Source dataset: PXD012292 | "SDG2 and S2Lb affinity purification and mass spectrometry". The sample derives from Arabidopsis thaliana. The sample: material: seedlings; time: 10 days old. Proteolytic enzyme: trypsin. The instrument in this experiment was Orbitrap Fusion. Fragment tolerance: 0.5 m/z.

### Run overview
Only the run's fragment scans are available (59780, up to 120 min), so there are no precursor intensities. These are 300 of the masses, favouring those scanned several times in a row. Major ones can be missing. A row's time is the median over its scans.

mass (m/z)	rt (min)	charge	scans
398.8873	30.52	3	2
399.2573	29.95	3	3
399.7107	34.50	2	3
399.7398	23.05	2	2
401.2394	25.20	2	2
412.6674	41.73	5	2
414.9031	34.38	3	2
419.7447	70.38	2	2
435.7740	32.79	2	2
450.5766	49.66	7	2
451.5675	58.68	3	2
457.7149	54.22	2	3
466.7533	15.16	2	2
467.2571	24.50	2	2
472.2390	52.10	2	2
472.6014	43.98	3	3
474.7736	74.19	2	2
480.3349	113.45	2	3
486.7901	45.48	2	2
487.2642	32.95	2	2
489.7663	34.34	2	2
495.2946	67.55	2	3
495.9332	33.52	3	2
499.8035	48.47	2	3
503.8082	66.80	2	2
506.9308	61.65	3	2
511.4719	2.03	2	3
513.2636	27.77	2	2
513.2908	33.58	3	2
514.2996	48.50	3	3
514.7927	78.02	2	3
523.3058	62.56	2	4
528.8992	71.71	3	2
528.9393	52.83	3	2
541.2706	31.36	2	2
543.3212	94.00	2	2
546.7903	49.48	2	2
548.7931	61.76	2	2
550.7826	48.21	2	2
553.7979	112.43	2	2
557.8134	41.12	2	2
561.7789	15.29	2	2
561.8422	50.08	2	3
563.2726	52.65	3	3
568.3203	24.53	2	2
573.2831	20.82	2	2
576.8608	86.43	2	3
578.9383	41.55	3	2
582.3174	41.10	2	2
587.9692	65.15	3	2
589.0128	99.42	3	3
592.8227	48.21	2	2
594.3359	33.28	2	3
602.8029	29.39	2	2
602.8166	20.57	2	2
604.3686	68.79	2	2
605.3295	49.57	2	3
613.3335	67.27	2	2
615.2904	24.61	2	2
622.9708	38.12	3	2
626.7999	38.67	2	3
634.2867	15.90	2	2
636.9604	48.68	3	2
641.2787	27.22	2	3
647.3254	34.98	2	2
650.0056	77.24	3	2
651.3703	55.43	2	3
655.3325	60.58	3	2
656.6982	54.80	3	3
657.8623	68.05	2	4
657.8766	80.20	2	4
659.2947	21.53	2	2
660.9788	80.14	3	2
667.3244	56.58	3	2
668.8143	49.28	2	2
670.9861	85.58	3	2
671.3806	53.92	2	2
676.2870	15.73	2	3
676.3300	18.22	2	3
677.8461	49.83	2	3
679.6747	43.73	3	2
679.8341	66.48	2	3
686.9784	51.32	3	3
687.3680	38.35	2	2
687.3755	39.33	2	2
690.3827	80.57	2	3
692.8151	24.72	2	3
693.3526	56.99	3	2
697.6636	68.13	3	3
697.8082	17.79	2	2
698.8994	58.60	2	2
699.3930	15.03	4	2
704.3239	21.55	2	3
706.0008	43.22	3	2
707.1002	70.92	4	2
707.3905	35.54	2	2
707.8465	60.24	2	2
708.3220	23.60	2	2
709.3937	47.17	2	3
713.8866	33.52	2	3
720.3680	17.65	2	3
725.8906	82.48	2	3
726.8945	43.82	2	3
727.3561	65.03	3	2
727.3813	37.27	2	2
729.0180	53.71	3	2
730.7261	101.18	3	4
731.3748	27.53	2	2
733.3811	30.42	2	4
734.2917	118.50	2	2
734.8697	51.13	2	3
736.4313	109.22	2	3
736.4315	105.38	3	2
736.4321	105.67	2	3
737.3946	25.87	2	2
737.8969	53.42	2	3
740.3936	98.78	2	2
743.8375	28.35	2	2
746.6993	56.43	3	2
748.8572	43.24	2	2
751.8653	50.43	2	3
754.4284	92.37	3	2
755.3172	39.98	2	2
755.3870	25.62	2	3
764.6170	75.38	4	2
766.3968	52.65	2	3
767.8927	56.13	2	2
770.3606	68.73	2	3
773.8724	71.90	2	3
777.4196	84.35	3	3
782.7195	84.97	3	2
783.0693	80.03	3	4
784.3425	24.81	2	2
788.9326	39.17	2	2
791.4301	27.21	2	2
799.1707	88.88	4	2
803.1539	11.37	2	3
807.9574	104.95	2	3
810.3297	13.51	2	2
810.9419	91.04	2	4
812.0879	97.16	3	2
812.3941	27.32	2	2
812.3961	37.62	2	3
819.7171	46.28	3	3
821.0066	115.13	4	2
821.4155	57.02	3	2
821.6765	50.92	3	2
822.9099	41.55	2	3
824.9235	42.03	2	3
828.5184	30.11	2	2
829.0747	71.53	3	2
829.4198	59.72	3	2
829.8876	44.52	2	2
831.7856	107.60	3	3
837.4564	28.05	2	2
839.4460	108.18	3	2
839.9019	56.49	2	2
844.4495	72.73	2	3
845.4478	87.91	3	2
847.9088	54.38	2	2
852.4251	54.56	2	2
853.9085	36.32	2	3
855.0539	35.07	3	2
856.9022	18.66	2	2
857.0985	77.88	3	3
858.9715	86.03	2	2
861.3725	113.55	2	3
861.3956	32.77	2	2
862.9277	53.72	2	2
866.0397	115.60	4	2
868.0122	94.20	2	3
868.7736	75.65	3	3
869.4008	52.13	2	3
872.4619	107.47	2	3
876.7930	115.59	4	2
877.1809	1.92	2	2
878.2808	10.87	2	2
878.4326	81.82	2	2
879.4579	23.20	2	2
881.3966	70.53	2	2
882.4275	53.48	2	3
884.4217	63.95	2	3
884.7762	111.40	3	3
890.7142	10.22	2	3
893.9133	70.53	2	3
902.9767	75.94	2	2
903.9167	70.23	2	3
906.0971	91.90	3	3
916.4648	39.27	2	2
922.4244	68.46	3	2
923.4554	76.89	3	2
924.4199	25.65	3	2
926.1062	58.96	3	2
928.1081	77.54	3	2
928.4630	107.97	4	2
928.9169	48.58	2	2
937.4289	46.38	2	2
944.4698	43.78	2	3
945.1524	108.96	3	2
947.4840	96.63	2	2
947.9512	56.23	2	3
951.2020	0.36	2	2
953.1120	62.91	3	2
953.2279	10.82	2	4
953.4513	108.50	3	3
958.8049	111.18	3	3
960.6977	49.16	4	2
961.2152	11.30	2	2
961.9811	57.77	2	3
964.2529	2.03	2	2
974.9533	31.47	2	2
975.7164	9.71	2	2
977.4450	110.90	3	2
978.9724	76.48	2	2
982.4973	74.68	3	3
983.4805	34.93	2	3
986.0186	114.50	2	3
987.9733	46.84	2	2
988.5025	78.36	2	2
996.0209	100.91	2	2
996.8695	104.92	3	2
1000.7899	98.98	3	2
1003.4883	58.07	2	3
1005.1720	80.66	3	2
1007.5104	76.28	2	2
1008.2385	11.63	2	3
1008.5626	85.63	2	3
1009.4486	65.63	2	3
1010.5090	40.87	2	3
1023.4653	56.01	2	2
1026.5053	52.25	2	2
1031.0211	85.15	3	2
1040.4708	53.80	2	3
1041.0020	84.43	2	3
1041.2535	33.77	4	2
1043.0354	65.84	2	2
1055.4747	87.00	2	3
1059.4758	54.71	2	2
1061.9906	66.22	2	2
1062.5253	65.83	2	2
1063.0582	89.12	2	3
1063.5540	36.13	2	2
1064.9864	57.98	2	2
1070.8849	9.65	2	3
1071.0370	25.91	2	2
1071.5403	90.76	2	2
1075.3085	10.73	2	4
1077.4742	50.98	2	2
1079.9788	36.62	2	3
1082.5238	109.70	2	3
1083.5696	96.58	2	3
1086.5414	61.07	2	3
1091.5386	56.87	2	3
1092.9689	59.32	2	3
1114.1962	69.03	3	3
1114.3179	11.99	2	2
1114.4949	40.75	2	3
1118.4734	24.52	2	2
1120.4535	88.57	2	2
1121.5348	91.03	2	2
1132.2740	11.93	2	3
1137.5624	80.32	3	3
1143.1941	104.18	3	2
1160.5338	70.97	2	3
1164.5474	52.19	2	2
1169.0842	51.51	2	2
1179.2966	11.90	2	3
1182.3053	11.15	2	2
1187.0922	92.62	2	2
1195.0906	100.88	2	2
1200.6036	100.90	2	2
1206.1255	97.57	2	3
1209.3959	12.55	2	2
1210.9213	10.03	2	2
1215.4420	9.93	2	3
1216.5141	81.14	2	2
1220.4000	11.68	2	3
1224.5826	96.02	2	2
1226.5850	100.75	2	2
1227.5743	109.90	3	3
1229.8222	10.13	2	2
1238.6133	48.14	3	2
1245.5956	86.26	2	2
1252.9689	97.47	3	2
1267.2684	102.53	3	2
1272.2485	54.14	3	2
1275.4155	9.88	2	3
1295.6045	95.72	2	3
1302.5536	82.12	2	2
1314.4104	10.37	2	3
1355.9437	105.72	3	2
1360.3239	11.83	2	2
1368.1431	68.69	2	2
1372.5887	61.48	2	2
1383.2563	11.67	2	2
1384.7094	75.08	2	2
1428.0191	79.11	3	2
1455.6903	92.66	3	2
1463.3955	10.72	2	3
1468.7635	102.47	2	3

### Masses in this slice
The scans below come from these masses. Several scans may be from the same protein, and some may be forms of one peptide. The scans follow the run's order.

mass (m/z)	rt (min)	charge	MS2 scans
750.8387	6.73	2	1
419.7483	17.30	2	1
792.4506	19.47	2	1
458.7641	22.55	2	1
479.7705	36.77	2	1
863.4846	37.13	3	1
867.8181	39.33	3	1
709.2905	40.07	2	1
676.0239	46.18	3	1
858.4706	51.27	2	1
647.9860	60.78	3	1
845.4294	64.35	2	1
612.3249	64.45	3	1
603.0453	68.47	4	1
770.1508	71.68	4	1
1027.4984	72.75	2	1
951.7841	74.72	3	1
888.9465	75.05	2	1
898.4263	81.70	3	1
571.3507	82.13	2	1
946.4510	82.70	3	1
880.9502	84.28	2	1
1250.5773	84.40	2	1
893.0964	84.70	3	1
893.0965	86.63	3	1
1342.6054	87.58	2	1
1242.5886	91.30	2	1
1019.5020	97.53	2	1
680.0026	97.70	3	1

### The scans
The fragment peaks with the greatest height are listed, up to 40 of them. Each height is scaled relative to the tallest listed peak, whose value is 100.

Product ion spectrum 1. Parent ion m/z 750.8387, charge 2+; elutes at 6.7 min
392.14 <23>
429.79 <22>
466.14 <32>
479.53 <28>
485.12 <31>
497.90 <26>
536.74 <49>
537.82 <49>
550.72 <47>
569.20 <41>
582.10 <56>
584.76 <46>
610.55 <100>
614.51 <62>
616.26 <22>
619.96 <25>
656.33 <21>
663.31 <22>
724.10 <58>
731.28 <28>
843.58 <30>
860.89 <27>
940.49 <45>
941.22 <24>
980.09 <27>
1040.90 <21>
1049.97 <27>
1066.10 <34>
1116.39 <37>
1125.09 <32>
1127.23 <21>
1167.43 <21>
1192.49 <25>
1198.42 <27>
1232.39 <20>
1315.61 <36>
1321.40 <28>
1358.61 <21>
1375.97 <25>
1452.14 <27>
Fragment assignments: no ion series assigned
Matches: not identified

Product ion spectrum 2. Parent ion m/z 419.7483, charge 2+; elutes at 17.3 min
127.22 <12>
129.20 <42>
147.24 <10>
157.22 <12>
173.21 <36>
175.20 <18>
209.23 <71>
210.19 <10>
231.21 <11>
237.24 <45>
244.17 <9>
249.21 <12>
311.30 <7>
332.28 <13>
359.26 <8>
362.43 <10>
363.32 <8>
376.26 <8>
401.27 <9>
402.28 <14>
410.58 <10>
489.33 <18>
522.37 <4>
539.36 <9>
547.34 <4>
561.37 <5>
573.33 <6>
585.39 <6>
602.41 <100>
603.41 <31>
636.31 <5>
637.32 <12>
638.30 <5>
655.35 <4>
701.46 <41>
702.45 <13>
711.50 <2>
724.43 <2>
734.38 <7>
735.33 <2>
Fragment assignments: y1-H2O = 157.22; y1 = 175.20; a2 = 209.23; b2 = 237.24; b3-H2O = 332.28; y3-NH3 = 359.26; y3 = 376.26; y4 = 489.33; a5 = 522.37; y5-NH3 = 585.39; y5 = 602.41; y5 13C = 603.41; y6 = 701.46; y6 13C = 702.45
Matches:
1. HVLLSNR: very strong, 98%
Protein: RAF-like serine/threonine-protein kinase 24 (RAF24, O64768)

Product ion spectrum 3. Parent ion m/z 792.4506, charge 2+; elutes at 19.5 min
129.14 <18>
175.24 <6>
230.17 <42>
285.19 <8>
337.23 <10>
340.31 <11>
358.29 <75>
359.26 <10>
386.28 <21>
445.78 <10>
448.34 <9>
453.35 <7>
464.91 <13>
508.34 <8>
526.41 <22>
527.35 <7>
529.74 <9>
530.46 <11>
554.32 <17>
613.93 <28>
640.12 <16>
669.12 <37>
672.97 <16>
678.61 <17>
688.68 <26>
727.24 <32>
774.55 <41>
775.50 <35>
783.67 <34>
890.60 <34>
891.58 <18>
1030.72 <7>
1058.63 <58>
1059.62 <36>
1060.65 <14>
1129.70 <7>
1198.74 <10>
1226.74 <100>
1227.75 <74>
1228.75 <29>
Fragment assignments: y1-H2O = 129.14; b2 = 230.17; b3-H2O = 340.31; b3 = 358.29; b3 13C = 359.26; y4 = 386.28; y10 2+ = 445.78; b5-H2O = 508.34; b5 = 526.41; b5 13C = 527.35; y12 2+ = 529.74; y6 = 554.32; y14 2+ = 613.93; parent-H2O 2+ = 783.67; y10 = 890.60; y10 13C = 891.58; b11 = 1030.72; y12 = 1058.63; y12 13C = 1059.62; y13 = 1129.70; b13 = 1198.74; y14 = 1226.74; y14 13C = 1227.75
Matches:
1. TKQPAPAPAPAPAPAAK: strong, 90%
Protein: Heavy metal transport/detoxification superfamily protein (At4g16380, A0A1P8B9B2)

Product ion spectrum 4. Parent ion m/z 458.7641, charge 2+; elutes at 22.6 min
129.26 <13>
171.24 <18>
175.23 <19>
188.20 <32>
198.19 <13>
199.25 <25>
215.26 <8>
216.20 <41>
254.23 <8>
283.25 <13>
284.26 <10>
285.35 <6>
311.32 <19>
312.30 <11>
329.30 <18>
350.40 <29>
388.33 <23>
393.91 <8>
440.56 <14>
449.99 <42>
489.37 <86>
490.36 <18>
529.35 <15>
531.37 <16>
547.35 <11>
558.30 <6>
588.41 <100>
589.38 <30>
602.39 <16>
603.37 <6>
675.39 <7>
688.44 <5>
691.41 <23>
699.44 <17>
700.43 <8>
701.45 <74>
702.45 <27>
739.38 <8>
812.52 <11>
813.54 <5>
Fragment assignments: y1 = 175.23; a2 = 188.20; b2-H2O = 198.19; b2-NH3 = 199.25; b2 = 216.20; b3-H2O = 311.32; b3 = 329.30; y4 = 388.33; parent-H2O 2+ = 449.99; y5 = 489.37; y5 13C = 490.36; b5 = 529.35; y6 = 588.41; y6 13C = 589.38; y7 = 701.45; y7 13C = 702.45
Matches:
1. NTLVTGGVR: very strong, 99%
Protein: RAF-like serine/threonine-protein kinase 24 (RAF24, O64768)

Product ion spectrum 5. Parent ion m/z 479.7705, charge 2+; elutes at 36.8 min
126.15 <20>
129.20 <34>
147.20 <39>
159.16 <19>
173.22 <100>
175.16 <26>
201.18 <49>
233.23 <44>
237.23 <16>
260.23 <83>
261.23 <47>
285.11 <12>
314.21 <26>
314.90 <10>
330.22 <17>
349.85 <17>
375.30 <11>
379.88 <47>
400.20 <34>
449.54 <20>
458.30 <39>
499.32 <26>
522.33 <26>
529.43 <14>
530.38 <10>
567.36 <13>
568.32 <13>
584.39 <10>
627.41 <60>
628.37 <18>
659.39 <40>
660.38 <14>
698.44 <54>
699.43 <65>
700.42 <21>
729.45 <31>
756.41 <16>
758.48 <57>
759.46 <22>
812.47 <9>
Fragment assignments: y1-H2O = 129.20; y1 = 147.20; a2 = 173.22; b2 = 201.18; y2 = 260.23; y5 2+ = 330.22; y3 = 375.30; y6 2+ = 379.88; y4 = 522.33; b5 = 584.39; y5 = 659.39; y5 13C = 660.38; b6 = 699.43; b6 13C = 700.42; y6 = 758.48; y6 13C = 759.46; b7 = 812.47
Matches:
1. SIVHFDLK: very strong, 99%
Protein: RAF-like serine/threonine-protein kinase 24 (RAF24, O64768)

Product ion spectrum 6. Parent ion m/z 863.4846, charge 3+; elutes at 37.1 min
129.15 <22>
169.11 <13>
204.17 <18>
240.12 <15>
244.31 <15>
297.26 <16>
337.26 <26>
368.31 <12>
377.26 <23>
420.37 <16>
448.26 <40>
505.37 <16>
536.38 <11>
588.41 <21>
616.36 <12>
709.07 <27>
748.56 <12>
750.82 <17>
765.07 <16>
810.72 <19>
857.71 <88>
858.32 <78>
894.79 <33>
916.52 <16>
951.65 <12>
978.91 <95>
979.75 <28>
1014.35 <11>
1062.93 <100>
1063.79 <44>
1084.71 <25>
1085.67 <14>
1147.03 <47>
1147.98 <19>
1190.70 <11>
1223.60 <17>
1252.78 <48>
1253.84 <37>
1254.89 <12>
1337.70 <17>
Fragment assignments: y1-H2O = 129.15; y2 = 244.31; b3 = 297.26; b4-NH3 = 377.26; b5-NH3 = 448.26; b7-NH3 = 616.36; y8 = 748.56; y26 3+ = 765.07; y18 2+ = 810.72; parent-H2O 3+ = 857.71; y20 2+ = 894.79; y10 = 916.52; b11-H2O = 951.65; y22 2+ = 978.91; y23 2+ = 1014.35; y24 2+ = 1062.93; y12 = 1084.71; y12 13C = 1085.67; y26 2+ = 1147.03; b14-H2O = 1190.70; y14 = 1252.78; y14 13C = 1253.84
Matches:
1. QPAPAPAPAPAPAAKPAPAPAPAPAPAPK: strong, 90%
Protein: Heavy metal transport/detoxification superfamily protein (At4g16380, A0A1P8B9B2)

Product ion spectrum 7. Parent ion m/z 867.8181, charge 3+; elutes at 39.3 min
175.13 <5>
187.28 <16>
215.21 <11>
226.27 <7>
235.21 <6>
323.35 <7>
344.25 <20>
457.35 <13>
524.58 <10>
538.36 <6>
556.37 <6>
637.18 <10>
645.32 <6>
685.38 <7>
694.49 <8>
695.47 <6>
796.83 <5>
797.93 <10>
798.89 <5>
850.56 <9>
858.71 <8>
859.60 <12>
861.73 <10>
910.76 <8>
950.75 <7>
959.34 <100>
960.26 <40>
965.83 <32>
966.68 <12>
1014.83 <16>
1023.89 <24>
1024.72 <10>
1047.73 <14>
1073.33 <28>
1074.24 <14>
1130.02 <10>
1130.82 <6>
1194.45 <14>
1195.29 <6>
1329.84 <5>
Fragment assignments: b2 = 215.21; y2-H2O = 226.27; b3 = 344.25; b4 = 457.35; y9 2+ = 524.58; b5-H2O = 538.36; b5 = 556.37; y11 2+ = 637.18; b6 = 685.38; y6 = 694.49; y21 3+ = 796.83; y14 2+ = 797.93; y16 2+ = 910.76; y17 2+ = 959.34; y18-H2O 2+ = 1014.83; y18 2+ = 1023.89; y9 = 1047.73; y19 2+ = 1073.33; y20 2+ = 1130.02; y21 2+ = 1194.45; b12 = 1329.84
Matches:
1. TIEIVEPPKPPQPQPQQPPQKPK: very strong, 99%
Protein: Heavy metal transport/detoxification superfamily protein (At4g16380, A0A1P8B9B2)

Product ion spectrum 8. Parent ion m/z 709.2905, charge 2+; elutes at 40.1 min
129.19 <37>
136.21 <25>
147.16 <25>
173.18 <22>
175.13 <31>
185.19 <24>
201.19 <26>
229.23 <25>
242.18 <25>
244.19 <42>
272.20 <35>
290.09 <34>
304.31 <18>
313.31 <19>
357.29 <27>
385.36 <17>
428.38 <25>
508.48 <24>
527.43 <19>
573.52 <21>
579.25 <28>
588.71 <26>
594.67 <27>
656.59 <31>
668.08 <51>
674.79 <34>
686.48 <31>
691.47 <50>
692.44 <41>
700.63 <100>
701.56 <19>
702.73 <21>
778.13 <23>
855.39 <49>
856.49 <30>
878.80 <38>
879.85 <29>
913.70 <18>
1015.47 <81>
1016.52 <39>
Fragment assignments: immonium Y = 136.21; y1 or a2 = 175.13; b2-H2O = 185.19; b3-H2O = 272.20; b3 = 290.09; y2 = 304.31; y6 2+ = 428.38; y7 2+ = 508.48; y4 = 579.25; parent-H2O 2+ = 700.63; y6 = 855.39; y6 13C = 856.49; y7 = 1015.47; y7 13C = 1016.52
Matches:
1. SDSIC(+57.02)YLC(+57.02)DER: very strong, 99%
Protein: E3 ubiquitin-protein ligase HAKAI homolog (HAKAI, Q9LFC0)

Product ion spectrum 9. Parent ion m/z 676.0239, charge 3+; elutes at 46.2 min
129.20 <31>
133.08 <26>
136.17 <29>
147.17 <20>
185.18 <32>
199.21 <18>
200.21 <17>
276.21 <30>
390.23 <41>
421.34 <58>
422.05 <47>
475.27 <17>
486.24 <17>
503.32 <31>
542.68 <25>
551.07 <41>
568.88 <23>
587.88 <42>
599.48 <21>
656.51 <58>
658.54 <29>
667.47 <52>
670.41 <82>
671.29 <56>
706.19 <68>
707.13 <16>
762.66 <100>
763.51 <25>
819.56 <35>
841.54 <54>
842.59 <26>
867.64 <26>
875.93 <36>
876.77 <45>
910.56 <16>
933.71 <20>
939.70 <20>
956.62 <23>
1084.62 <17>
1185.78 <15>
Fragment assignments: y1-H2O = 129.20; a1 = 133.08; y1 = 147.17; b2 = 276.21; b3 = 390.23; y7 2+ = 421.34; a4 = 475.27; b4-NH3 = 486.24; b4 = 503.32; y9 2+ = 542.68; y10 2+ = 599.48; y11 2+ = 656.51; parent-H2O 3+ = 670.41; y12 2+ = 706.19; y13 2+ = 762.66; y7 = 841.54; y7 13C = 842.59; y15 2+ = 875.93; y16 2+ = 933.71; y8 = 956.62; y9 = 1084.62; b10 = 1185.78
Matches:
1. C(+57.02)DNLLVNLKDPARPIC(+57.02)K: very strong, 99%
Protein: RAF-like serine/threonine-protein kinase 24 (RAF24, O64768)

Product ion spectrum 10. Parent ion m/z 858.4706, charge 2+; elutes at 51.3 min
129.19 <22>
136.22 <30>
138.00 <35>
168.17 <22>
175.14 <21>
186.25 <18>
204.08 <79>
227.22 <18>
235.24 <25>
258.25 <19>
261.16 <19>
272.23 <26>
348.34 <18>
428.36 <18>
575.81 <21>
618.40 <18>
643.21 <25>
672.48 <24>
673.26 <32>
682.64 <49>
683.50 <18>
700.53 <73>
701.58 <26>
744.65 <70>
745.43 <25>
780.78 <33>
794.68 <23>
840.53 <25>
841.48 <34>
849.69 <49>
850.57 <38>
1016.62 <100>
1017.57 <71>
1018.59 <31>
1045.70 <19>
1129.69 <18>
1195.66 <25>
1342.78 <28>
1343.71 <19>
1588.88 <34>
Fragment assignments: y1-H2O = 129.19; b2-H2O = 227.22; y2 = 261.16; parent-H2O 2+ = 849.69; y11 = 1129.69; b14 = 1342.78; b14 13C = 1343.71
Matches:
1. FPSAAISAVAPKSDINK: weak, 50%
2. something else: weak, 50%
Protein: Uncharacterized methyltransferase At2g41040, chloroplastic (At2g41040, Q0WPT7), if the peptide is right

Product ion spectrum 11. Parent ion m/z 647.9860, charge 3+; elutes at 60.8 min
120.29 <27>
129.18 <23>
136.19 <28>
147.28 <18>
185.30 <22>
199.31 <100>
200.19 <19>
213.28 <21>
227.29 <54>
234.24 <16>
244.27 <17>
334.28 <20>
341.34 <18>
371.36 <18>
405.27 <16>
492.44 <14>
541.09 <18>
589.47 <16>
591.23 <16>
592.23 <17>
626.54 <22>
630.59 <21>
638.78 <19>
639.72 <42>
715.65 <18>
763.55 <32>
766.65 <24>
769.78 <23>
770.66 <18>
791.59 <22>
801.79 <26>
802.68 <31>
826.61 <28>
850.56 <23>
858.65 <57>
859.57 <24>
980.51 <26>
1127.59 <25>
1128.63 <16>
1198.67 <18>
Fragment assignments: immonium F = 120.29; y1-H2O = 129.18; immonium Y = 136.19; y1 = 147.28; a2 = 199.31; b2 = 227.29; y2 = 234.24; y3 = 371.36; y11-H2O 2+ = 626.54; b12-H2O 2+ = 639.72; y13 2+ = 766.65; y14 2+ = 801.79; y15 2+ = 858.65; y8 = 980.51; y9 = 1127.59; y9 13C = 1128.63; y10 = 1198.67
Matches:
1. LIIAM(+15.99)DAAFGM(+15.99)EYLHSK: strong, 95%
Protein: RAF-like serine/threonine-protein kinase 24 (RAF24, O64768) (or a close relative)

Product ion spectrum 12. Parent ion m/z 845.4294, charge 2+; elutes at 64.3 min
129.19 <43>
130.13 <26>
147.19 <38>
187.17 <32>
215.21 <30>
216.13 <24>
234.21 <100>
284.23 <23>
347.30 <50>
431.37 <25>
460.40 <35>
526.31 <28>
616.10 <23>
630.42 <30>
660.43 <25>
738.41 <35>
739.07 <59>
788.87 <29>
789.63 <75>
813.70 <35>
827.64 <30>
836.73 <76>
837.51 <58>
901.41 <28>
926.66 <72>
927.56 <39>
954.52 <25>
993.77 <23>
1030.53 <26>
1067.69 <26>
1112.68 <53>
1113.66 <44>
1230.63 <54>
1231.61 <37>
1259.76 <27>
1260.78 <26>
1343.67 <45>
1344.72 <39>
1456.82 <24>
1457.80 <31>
Fragment assignments: y1-H2O = 129.19; y1 = 147.19; a2 = 187.17; b2 = 215.21; y2 = 234.21; b3-H2O = 284.23; y3 = 347.30; b4 = 431.37; y4 = 460.40; b10 2+ = 616.10; y10 2+ = 630.42; y6 = 660.43; y12 2+ = 738.41; y13 2+ = 788.87; y7 = 789.63; parent-H2O 2+ = 836.73; b7 = 901.41; y8 = 926.66; y8 13C = 927.56; b8 = 1030.53; y9 = 1112.68; y9 13C = 1113.66; b10 = 1230.63; b10 13C = 1231.61; y10 = 1259.76; y10 13C = 1260.78; b11 = 1343.67; b11 13C = 1344.72; b12 = 1456.82
Matches:
1. LTSEFWHEAEILSK: very strong, 99%
Protein: RAF-like serine/threonine-protein kinase 24 (RAF24, O64768)

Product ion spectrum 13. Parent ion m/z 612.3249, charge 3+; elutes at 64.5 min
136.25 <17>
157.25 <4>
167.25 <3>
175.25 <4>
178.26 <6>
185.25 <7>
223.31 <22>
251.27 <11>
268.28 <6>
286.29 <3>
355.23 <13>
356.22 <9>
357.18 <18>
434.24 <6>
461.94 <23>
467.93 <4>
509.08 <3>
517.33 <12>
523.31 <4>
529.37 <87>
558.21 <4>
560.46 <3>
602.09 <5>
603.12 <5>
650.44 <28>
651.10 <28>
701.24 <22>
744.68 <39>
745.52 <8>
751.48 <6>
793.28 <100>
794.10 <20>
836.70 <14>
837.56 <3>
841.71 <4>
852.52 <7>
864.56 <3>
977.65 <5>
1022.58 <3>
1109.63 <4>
Fragment assignments: immonium Y = 136.25; y1-H2O = 157.25; y1 = 175.25; b2 = 251.27; y10 3+ = 434.24; y11-H2O 3+ or y11-NH3 3+ = 461.94; y11 3+ = 467.93; y8 2+ = 509.08; y13 3+ = 529.37; y14 3+ = 558.21; y9 2+ = 602.09; y11 2+ = 701.24; y12 2+ = 744.68; y13 2+ = 793.28; y14 2+ = 836.70
Matches:
1. YSPSTPWIIRPFQSR: very strong, 99%
Protein: Uncharacterized methyltransferase At2g41040, chloroplastic (At2g41040, Q0WPT7)

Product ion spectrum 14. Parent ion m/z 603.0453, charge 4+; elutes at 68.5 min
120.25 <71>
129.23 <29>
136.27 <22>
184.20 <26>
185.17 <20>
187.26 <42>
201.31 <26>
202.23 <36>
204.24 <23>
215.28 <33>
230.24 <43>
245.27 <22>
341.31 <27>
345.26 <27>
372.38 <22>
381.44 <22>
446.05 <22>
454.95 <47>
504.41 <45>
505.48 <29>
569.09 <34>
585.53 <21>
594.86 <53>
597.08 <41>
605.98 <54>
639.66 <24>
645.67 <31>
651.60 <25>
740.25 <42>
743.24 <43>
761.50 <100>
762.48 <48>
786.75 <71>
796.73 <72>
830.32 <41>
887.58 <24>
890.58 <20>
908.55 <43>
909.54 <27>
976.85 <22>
Fragment assignments: immonium F = 120.25; y1-H2O = 129.23; immonium Y = 136.27; y2-NH3 = 187.26; a2 = 202.23; y2 = 204.24; b2 = 230.24; y3 = 341.31; b3 = 345.26; y7 2+ = 381.44; y8 2+ = 454.95; y4 = 504.41; y5-H2O = 585.53; y12 2+ = 605.98; y18 3+ = 651.60; y7 = 761.50; y7 13C = 762.48; y8-H2O = 890.58; y8 = 908.55; y8 13C = 909.54; y18 2+ = 976.85
Matches:
1. NDDLEELKELGSGTFGTVYHGK: very strong, 99%
Protein: RAF-like serine/threonine-protein kinase 24 (RAF24, O64768)

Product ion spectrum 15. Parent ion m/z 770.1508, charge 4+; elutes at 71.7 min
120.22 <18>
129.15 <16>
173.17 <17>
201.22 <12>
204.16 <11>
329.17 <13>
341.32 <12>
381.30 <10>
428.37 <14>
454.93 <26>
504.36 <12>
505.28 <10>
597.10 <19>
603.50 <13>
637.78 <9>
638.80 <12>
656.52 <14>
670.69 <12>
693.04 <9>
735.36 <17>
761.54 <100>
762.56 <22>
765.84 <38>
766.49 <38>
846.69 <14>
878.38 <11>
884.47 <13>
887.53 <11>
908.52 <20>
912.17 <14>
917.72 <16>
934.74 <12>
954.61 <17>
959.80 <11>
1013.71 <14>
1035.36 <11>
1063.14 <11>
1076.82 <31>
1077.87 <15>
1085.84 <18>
Relative to scan 14, this peptide measures about 668.42 Da heavier. The peaks in common include scan 14's y2, y3, y4, y7, y7 2+, y8 and y8 2+. Moved by the same mass: that scan's b3 to 1013.71 (b9 here).
Fragment assignments: immonium F = 120.22; y1-H2O = 129.15; a2 = 173.17; b2 = 201.22; y2 = 204.16; b3 = 329.17; y3 = 341.32; y7 2+ = 381.30; b4 = 428.37; y8 2+ = 454.93; y4 = 504.36; y5 = 603.50; b12 2+ = 693.04; y7 = 761.54; y7 13C = 762.56; y23 3+ = 846.69; b15 2+ or y24-H2O 3+ = 878.38; y24 3+ = 884.47; y8 = 908.52; y17 2+ = 912.17; b16 2+ = 934.74; b9 = 1013.71; b19 2+ = 1035.36; b20-H2O 2+ = 1076.82; b20 2+ = 1085.84
Matches:
1. SLQVIKNDDLEELKELGSGTFGTVYHGK: very strong, 99%
Protein: RAF-like serine/threonine-protein kinase 24 (RAF24, O64768)

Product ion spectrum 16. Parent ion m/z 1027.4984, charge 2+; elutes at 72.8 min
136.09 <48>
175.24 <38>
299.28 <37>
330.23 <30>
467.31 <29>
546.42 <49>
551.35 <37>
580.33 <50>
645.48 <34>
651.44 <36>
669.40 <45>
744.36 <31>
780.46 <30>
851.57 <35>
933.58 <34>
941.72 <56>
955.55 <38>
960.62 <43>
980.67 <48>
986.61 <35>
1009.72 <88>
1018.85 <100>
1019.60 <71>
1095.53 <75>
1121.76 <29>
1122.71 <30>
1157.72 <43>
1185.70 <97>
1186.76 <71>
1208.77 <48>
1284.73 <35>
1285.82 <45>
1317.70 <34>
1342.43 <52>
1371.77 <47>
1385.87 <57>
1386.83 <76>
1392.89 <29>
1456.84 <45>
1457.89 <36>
Fragment assignments: immonium Y = 136.09; y1 = 175.24; a4 = 299.28; b6-H2O = 467.31; y5 = 546.42; b7-H2O = 580.33; y6 = 645.48; b8-H2O = 651.44; b8 = 669.40; b10-H2O = 851.57; y18 2+ = 941.72; y8 = 955.55; parent-H2O 2+ = 1018.85; y10 = 1185.70; y10 13C = 1186.76; y11 = 1284.73; y12 = 1385.87; y13 = 1456.84; y13 13C = 1457.89
Matches:
1. DGPGGTLATVTEYM(+15.99)VNGSLR: strong, 90%
Protein: RAF-like serine/threonine-protein kinase 24 (RAF24, O64768)

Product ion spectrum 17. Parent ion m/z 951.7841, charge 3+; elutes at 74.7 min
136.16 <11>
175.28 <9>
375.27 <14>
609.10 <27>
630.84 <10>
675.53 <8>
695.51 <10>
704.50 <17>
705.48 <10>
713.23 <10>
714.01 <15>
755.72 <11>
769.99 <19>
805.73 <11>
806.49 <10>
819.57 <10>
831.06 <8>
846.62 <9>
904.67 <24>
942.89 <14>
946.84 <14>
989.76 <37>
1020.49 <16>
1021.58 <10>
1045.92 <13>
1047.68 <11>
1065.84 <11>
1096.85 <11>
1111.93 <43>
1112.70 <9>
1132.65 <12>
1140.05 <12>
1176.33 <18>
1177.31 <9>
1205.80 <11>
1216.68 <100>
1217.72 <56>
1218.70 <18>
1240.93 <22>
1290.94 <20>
Fragment assignments: immonium Y = 136.16; y1 = 175.28; y11 2+ = 609.10; b5 = 675.53; b12-H2O 2+ = 704.50; b12 2+ = 713.23; b13 2+ = 769.99; b14 2+ = 819.57; y9 = 1020.49; y9 13C = 1021.58; y11 = 1216.68; y11 13C = 1217.72
Matches:
1. QHYFVC(+57.02)TGPTSM(+15.99)LVPVDVASGETWR: strong, 90%
Protein: Photosynthetic NDH subunit of subcomplex B 2, chloroplastic (PNSB2, Q94AQ8)

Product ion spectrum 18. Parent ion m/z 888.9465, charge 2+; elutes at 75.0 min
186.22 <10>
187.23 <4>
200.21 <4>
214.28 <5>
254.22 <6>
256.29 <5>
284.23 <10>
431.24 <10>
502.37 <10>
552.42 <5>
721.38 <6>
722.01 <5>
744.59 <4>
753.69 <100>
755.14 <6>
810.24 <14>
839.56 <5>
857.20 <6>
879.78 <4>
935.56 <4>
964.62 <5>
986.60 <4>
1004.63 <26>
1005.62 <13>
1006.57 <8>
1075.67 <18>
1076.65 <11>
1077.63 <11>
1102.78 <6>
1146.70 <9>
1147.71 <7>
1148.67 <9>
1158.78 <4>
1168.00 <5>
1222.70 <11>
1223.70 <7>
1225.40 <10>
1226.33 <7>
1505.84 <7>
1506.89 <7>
Fragment assignments: b3-H2O = 254.22; y6 = 552.42; y14-H2O 2+ = 744.59; y14 2+ = 753.69; y15 2+ = 810.24; y10-H2O = 986.60; y10 = 1004.63; y10 13C = 1005.62; y11 = 1075.67; y11 13C = 1076.65; y12 = 1222.70; y12 13C = 1223.70; y14 = 1505.84; y14 13C = 1506.89
Matches:
1. GTLPWM(+15.99)APELLSGSSSK: strong, 90%
Protein: RAF-like serine/threonine-protein kinase 24 (RAF24, O64768)

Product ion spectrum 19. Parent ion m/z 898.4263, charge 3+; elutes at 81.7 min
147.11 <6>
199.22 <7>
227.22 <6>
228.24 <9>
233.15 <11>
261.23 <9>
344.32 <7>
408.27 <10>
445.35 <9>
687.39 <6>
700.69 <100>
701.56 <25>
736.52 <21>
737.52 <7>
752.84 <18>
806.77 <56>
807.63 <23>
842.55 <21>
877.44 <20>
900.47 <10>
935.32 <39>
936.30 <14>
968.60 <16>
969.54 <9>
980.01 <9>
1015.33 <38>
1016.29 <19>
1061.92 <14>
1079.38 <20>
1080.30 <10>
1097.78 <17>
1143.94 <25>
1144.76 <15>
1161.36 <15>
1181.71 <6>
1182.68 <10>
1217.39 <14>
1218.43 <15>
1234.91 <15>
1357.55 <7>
Fragment assignments: y2-H2O = 228.24; a2 = 233.15; b2 = 261.23; b3 = 408.27; b11-H2O 2+ = 687.39; y12 2+ = 700.69; y14 2+ = 806.77; y8 = 900.47; y16 2+ = 935.32; y17 2+ = 1015.33; y18 2+ = 1079.38; y19 2+ = 1143.94; b9-H2O = 1161.36; y20 2+ = 1217.39
Matches:
1. M(+15.99)LM(+15.99)EQC(+57.02)WAPDPFVRPAFPEIAR: strong, 90%
Protein: RAF-like serine/threonine-protein kinase 24 (RAF24, O64768)

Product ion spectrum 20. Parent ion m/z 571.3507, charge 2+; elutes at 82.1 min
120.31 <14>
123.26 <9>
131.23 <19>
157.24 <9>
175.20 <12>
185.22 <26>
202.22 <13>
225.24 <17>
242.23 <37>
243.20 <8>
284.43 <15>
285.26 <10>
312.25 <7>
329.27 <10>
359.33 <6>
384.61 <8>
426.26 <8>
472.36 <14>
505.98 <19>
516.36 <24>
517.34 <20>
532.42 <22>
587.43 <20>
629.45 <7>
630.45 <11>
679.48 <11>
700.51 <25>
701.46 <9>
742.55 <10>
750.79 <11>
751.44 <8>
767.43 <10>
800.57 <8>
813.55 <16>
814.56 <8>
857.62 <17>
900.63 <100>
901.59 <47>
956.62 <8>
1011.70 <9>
Fragment assignments: y1-H2O = 157.24; y1 = 175.20; b2-NH3 = 225.24; b2 = 242.23; b3-NH3 = 312.25; b3 = 329.27; y3 = 359.33; y4 = 472.36; y9-H2O 2+ = 505.98; y5 = 587.43; y6 = 700.51; y6 13C = 701.46; y7 = 813.55; y7 13C = 814.56; y8 = 900.63; y8 13C = 901.59; y9-NH3 = 1011.70
Matches:
1. LQSLLDLALR: very strong, 99%
Protein: Gamma-tubulin complex component 2 (GCP2, Q9C5H9)

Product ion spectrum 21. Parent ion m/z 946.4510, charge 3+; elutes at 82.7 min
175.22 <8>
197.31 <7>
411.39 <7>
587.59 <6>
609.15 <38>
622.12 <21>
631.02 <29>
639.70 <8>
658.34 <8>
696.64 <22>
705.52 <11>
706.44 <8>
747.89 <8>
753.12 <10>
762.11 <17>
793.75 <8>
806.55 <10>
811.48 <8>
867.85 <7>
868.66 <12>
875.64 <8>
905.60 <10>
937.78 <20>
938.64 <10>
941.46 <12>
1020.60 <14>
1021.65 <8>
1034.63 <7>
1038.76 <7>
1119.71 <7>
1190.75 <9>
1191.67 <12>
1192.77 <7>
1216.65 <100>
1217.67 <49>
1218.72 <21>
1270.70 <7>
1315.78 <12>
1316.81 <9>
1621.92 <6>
Relative to scan 17, the neutral mass is about 16.00 Da lighter. Recurring here: that scan's y1, y9, y11 and y11 2+. Shifted by that mass, divided by the ion's charge: that scan's b12 2+ to 705.52, b13 2+ to 762.11, b14 2+ to 811.48.
Fragment assignments: y1 = 175.22; b3-H2O = 411.39; y11 2+ = 609.15; b11-H2O 2+ = 631.02; b12-H2O 2+ = 696.64; b12 2+ = 705.52; b13-H2O 2+ = 753.12; b13 2+ = 762.11; y7 = 806.55; b14 2+ = 811.48; y8 = 905.60; y9 = 1020.60; y9 13C = 1021.65; y10 = 1119.71; b10 = 1191.67; b10 13C = 1192.77; y11 = 1216.65; y11 13C = 1217.67; y12 = 1315.78; y12 13C = 1316.81; b14 = 1621.92
Matches:
1. QHYFVC(+57.02)TGPTSMLVPVDVASGETWR: strong, 90%
Protein: Photosynthetic NDH subunit of subcomplex B 2, chloroplastic (PNSB2, Q94AQ8)

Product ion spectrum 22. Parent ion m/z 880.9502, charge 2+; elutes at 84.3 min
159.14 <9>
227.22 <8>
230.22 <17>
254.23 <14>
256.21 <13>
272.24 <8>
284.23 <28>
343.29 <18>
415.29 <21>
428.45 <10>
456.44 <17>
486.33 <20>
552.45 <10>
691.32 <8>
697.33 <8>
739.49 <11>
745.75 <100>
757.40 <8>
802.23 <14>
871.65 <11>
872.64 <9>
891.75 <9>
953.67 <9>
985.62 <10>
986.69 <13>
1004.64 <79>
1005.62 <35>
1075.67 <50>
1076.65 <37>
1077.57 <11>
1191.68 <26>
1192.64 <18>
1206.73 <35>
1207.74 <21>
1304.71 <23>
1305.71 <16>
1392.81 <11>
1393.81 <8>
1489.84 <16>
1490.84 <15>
Compared with scan 18, the neutral mass is about 15.99 Da lighter. Shared peaks include scan 18's y6, y10 and y11. Moved by the same mass, divided by the ion's charge: scan 18's y12 to 1206.73, y14 to 1489.84, y14 2+ to 745.75, y15 2+ to 802.23.
Fragment assignments: b3-H2O = 254.23; b3 = 272.24; y6 = 552.45; b7-H2O = 739.49; y14 2+ = 745.75; b7 = 757.40; y15 2+ = 802.23; y10-H2O = 986.69; y10 = 1004.64; y10 13C = 1005.62; y11 = 1075.67; y11 13C = 1076.65; b11-H2O = 1191.68; b11-H2O 13C = 1192.64; y12 = 1206.73; y12 13C = 1207.74; y13 = 1392.81; y13 13C = 1393.81; y14 = 1489.84; y14 13C = 1490.84
Matches:
1. GTLPWMAPELLSGSSSK: strong, 90%
Protein: RAF-like serine/threonine-protein kinase 24 (RAF24, O64768)

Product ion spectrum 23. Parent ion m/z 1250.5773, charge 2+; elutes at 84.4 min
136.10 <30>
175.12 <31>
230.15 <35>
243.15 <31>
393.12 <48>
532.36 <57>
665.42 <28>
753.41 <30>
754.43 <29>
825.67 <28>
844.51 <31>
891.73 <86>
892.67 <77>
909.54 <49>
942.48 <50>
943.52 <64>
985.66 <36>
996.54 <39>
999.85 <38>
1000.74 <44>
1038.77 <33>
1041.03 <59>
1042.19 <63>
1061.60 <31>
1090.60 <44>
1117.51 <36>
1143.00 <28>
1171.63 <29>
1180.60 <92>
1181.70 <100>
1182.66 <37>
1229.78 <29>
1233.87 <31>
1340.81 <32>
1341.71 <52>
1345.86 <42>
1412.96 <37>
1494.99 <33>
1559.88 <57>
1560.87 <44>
Fragment assignments: immonium Y = 136.10; y1 = 175.12; b2 = 243.15; y4 = 532.36; b7-H2O = 825.67; b8 = 942.48; a9 = 1061.60; y9 = 1180.60; y10 = 1340.81
Matches:
1. IEIEETQVFAC(+57.02)PVC(+57.02)YEPLM(+15.99)R: strong, 90%
Protein: Uncharacterized methyltransferase At2g41040, chloroplastic (At2g41040, Q0WPT7)

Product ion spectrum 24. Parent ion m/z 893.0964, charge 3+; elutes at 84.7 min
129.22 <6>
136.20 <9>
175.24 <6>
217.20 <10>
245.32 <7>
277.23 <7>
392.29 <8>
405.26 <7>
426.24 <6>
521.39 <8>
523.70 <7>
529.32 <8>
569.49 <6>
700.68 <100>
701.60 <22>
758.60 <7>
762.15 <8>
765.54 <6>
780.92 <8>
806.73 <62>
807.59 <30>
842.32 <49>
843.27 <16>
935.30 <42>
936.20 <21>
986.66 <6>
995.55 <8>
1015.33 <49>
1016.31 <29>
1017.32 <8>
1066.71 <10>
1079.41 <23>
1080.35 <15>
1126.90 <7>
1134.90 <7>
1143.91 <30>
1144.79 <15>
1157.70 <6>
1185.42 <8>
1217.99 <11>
Against scan 19, the neutral mass is about 15.99 Da lighter. The peaks in common include that scan's y12 2+, y14 2+, y16 2+, y17 2+, y18 2+ and y19 2+. Shifted by that mass: scan 19's b2 to 245.32, b3 to 392.29.
Fragment assignments: y1 = 175.24; a2 = 217.20; b2 = 245.32; b3 = 392.29; b6 2+ = 405.26; b4 = 521.39; y12 2+ = 700.68; b12 2+ = 762.15; y14 2+ = 806.73; y15 2+ = 842.32; y16 2+ = 935.30; b7 = 995.55; y17 2+ = 1015.33; b8 = 1066.71; y18 2+ = 1079.41; y19-H2O 2+ = 1134.90; y19 2+ = 1143.91
Matches:
1. MLM(+15.99)EQC(+57.02)WAPDPFVRPAFPEIAR: moderate, 80%
2. M(+15.99)LMEQC(+57.02)WAPDPFVRPAFPEIAR: very weak, 10%
Protein: RAF-like serine/threonine-protein kinase 24 (RAF24, O64768)

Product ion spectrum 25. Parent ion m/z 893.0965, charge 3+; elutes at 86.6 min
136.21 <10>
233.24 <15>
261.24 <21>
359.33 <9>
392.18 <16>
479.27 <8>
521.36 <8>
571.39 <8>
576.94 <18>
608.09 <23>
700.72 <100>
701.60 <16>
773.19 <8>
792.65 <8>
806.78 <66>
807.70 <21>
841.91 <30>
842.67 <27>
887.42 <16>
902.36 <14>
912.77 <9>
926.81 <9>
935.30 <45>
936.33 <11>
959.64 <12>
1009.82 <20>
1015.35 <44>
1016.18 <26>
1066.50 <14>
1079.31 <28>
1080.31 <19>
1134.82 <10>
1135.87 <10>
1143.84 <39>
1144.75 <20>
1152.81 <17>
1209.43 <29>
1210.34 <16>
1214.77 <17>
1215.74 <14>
Compared with scan 19, this peptide measures about 15.99 Da lighter. Recurring here: scan 19's y12 2+, y16 2+, y17 2+, y18 2+ and y19 2+. Moved by the same mass, divided by the ion's charge: that scan's b3 to 392.18, y20 2+ to 1209.43.
Fragment assignments: a2 = 233.24; b2 or b4 2+ = 261.24; y3 = 359.33; b3 = 392.18; b4 = 521.36; y12 2+ = 700.72; y14 2+ or y20 3+ = 806.78; y15 2+ = 841.91; parent-H2O 3+ = 887.42; y16 2+ = 935.30; y17 2+ = 1015.35; b8 = 1066.50; y18 2+ = 1079.31; y19 2+ = 1143.84; y20 2+ = 1209.43
Matches:
1. M(+15.99)LMEQC(+57.02)WAPDPFVRPAFPEIAR: strong, 85%
2. something else: very weak, 15%
Protein: RAF-like serine/threonine-protein kinase 24 (RAF24, O64768)

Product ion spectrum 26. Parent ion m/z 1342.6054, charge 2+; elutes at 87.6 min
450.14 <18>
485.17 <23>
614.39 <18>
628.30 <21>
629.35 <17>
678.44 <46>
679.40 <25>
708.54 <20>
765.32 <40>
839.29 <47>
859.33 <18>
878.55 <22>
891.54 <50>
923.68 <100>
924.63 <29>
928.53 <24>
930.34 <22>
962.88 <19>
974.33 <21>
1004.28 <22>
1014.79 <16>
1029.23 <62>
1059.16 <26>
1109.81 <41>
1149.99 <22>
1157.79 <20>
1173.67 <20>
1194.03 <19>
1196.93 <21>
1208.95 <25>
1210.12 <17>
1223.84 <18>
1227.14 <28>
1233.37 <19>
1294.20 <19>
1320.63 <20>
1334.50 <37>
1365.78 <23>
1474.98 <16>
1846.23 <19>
Fragment assignments: b4-H2O = 450.14; b5 = 628.30; y6 = 678.44; y6 13C = 679.40; y7 = 765.32; b7 = 839.29; y8 = 878.55; y17 2+ = 923.68; y19 2+ = 1029.23; b12 = 1320.63; parent-NH3 2+ = 1334.50
Matches:
1. GC(+57.02)SYC(+57.02)PNPPLSSPFELLSPSEAM(+15.99)K: strong, 90%
Protein: Photosynthetic NDH subunit of subcomplex B 2, chloroplastic (PNSB2, Q94AQ8)

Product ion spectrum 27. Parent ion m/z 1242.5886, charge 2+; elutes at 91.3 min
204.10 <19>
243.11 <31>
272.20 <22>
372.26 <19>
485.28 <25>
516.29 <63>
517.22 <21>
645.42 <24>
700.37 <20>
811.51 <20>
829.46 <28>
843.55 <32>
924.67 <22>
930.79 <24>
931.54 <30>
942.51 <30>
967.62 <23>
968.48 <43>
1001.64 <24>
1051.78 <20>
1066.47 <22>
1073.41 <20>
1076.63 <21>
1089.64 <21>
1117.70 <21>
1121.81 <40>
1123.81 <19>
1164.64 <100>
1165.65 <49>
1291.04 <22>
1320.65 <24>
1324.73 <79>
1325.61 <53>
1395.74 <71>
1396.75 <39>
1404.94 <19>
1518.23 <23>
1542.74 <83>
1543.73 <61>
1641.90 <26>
Against scan 23, this peptide measures about 15.98 Da lighter. The peaks in common include scan 23's b2 and b8. Shifted by that mass: that scan's y4 to 516.29, y9 to 1164.64, y10 to 1324.73.
Fragment assignments: b2 = 243.11; b4 = 485.28; y4 = 516.29; y4 13C = 517.22; y5 = 645.42; b7 = 843.55; b8-H2O = 924.67; b8 = 942.51; y7 = 968.48; b9 = 1089.64; y18 2+ = 1121.81; y9 = 1164.64; y9 13C = 1165.65; b11 = 1320.65; y10 = 1324.73; y10 13C = 1325.61; y11 = 1395.74; y11 13C = 1396.75; y12 = 1542.74; y12 13C = 1543.73; y13 = 1641.90
Matches:
1. IEIEETQVFAC(+57.02)PVC(+57.02)YEPLMR: very strong, 99%
Protein: Uncharacterized methyltransferase At2g41040, chloroplastic (At2g41040, Q0WPT7)

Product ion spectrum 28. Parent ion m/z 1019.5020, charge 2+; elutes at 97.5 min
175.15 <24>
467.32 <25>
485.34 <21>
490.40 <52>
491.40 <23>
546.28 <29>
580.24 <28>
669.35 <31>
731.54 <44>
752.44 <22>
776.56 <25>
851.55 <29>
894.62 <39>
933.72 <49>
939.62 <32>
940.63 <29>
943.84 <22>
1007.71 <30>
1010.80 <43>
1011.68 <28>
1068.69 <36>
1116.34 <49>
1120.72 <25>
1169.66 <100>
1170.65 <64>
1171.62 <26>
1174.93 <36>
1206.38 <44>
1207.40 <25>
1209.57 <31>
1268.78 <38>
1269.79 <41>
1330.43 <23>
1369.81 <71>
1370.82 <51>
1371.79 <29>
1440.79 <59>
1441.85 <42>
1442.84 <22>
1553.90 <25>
Compared with scan 16, the neutral mass is about 15.99 Da lighter. Recurring here: that scan's b8, y1 and y5. Shifted by that mass: scan 16's y8 to 939.62, y10 to 1169.66, y11 to 1268.78, y12 to 1369.81, y13 to 1440.79.
Fragment assignments: y1 = 175.15; b6-H2O = 467.32; b6 = 485.34; y5 = 546.28; b7-H2O = 580.24; b8 = 669.35; b9-H2O = 752.44; y7 = 776.56; b10-H2O = 851.55; y18 2+ = 933.72; y8 = 939.62; parent-H2O 2+ = 1010.80; y9 = 1068.69; y10 = 1169.66; y10 13C = 1170.65; y11 = 1268.78; y12 = 1369.81; y12 13C = 1370.82; y13 = 1440.79; y13 13C = 1441.85; y14 = 1553.90
Matches:
1. DGPGGTLATVTEYMVNGSLR: very strong, 99%
Protein: RAF-like serine/threonine-protein kinase 24 (RAF24, O64768)

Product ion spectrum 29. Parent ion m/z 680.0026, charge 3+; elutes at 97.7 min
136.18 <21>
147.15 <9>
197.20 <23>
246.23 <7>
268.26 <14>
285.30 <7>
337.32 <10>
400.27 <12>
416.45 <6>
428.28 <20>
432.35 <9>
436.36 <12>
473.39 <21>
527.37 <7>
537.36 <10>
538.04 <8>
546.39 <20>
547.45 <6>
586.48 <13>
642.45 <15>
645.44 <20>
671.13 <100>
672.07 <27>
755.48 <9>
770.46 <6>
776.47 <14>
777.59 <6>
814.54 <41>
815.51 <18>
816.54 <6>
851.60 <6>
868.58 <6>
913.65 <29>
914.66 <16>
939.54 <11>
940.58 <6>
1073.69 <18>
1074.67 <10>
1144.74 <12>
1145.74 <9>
Same neutral mass as scan 28, in a different charge state and at about the same time. Shared peaks include that scan's y5, y7 and y8.
Fragment assignments: immonium Y = 136.18; y4 = 432.35; y5 = 546.39; y5 13C = 547.45; y6 = 645.44; b9 = 770.46; y7 = 776.47; b10-H2O = 851.60; y8 = 939.54; y8 13C = 940.58
Matches:
1. DGPGGTLATVTEYMVNGSLR: strong, 90%
Protein: RAF-like serine/threonine-protein kinase 24 (RAF24, O64768)

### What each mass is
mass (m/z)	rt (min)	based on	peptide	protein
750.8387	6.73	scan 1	no label	-
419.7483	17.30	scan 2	HVLLSNR	RAF24
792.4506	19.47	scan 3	TKQPAPAPAPAPAPAAK	Heavy metal transport/detoxification superfamily protein (A0A1P8B9B2)
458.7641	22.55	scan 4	NTLVTGGVR	RAF24
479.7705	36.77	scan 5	SIVHFDLK	RAF24
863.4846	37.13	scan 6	QPAPAPAPAPAPAAKPAPAPAPAPAPAPK	Heavy metal transport/detoxification superfamily protein (A0A1P8B9B2)
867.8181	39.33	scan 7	TIEIVEPPKPPQPQPQQPPQKPK	Heavy metal transport/detoxification superfamily protein (A0A1P8B9B2)
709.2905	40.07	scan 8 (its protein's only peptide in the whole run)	SDSIC(+57.02)YLC(+57.02)DER	HAKAI (rests on one peptide)
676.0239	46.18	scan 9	C(+57.02)DNLLVNLKDPARPIC(+57.02)K	RAF24
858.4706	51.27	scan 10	FPSAAISAVAPKSDINK (only a guess)	At2g41040, if the peptide is right
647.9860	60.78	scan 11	LIIAM(+15.99)DAAFGM(+15.99)EYLHSK	RAF24 (or a close relative)
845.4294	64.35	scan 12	LTSEFWHEAEILSK	RAF24
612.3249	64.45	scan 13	YSPSTPWIIRPFQSR	At2g41040
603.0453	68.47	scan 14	NDDLEELKELGSGTFGTVYHGK	RAF24
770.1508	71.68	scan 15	SLQVIKNDDLEELKELGSGTFGTVYHGK	RAF24
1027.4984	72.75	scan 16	DGPGGTLATVTEYM(+15.99)VNGSLR	RAF24
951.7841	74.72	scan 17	QHYFVC(+57.02)TGPTSM(+15.99)LVPVDVASGETWR	PNSB2
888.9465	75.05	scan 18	GTLPWM(+15.99)APELLSGSSSK	RAF24
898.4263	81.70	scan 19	M(+15.99)LM(+15.99)EQC(+57.02)WAPDPFVRPAFPEIAR	RAF24
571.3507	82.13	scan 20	LQSLLDLALR	GCP2
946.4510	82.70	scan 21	QHYFVC(+57.02)TGPTSMLVPVDVASGETWR	PNSB2
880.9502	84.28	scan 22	GTLPWMAPELLSGSSSK	RAF24
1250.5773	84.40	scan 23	IEIEETQVFAC(+57.02)PVC(+57.02)YEPLM(+15.99)R	At2g41040
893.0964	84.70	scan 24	MLM(+15.99)EQC(+57.02)WAPDPFVRPAFPEIAR (site uncertain)	RAF24
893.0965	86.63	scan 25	M(+15.99)LMEQC(+57.02)WAPDPFVRPAFPEIAR	RAF24
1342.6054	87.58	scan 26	GC(+57.02)SYC(+57.02)PNPPLSSPFELLSPSEAM(+15.99)K	PNSB2
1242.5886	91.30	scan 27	IEIEETQVFAC(+57.02)PVC(+57.02)YEPLMR	At2g41040
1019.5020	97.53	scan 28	DGPGGTLATVTEYMVNGSLR	RAF24
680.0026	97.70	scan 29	DGPGGTLATVTEYMVNGSLR	RAF24

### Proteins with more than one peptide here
- Scans 2, 4, 5, 9, 11, 12, 14, 15, 16, 18, 19, 22, 24, 25, 28 and 29: 11 peptides of RAF-like serine/threonine-protein kinase 24 (RAF24, O64768). These scans cover residues 965-992, 1018-1031, 1046-1072, 1080-1121, 1133-1158 and 1213-1234 of its 1257 residues. 1 of the peptides could also come from a close relative.
- Scans 3, 6 and 7: 3 peptides of Heavy metal transport/detoxification superfamily protein (At4g16380, A0A1P8B9B2). These scans cover residues 82-104 and 144-174 of its 261 residues.
- Scans 13, 23 and 27: 2 peptides of Uncharacterized methyltransferase At2g41040, chloroplastic (At2g41040, Q0WPT7). These scans cover residues 71-90 and 297-311 of its 352 residues. Scan 10 may belong here too.
- Scans 17, 21 and 26: 2 peptides of Photosynthetic NDH subunit of subcomplex B 2, chloroplastic (PNSB2, Q94AQ8). These scans cover residues 200-223 and 314-338 of its 348 residues.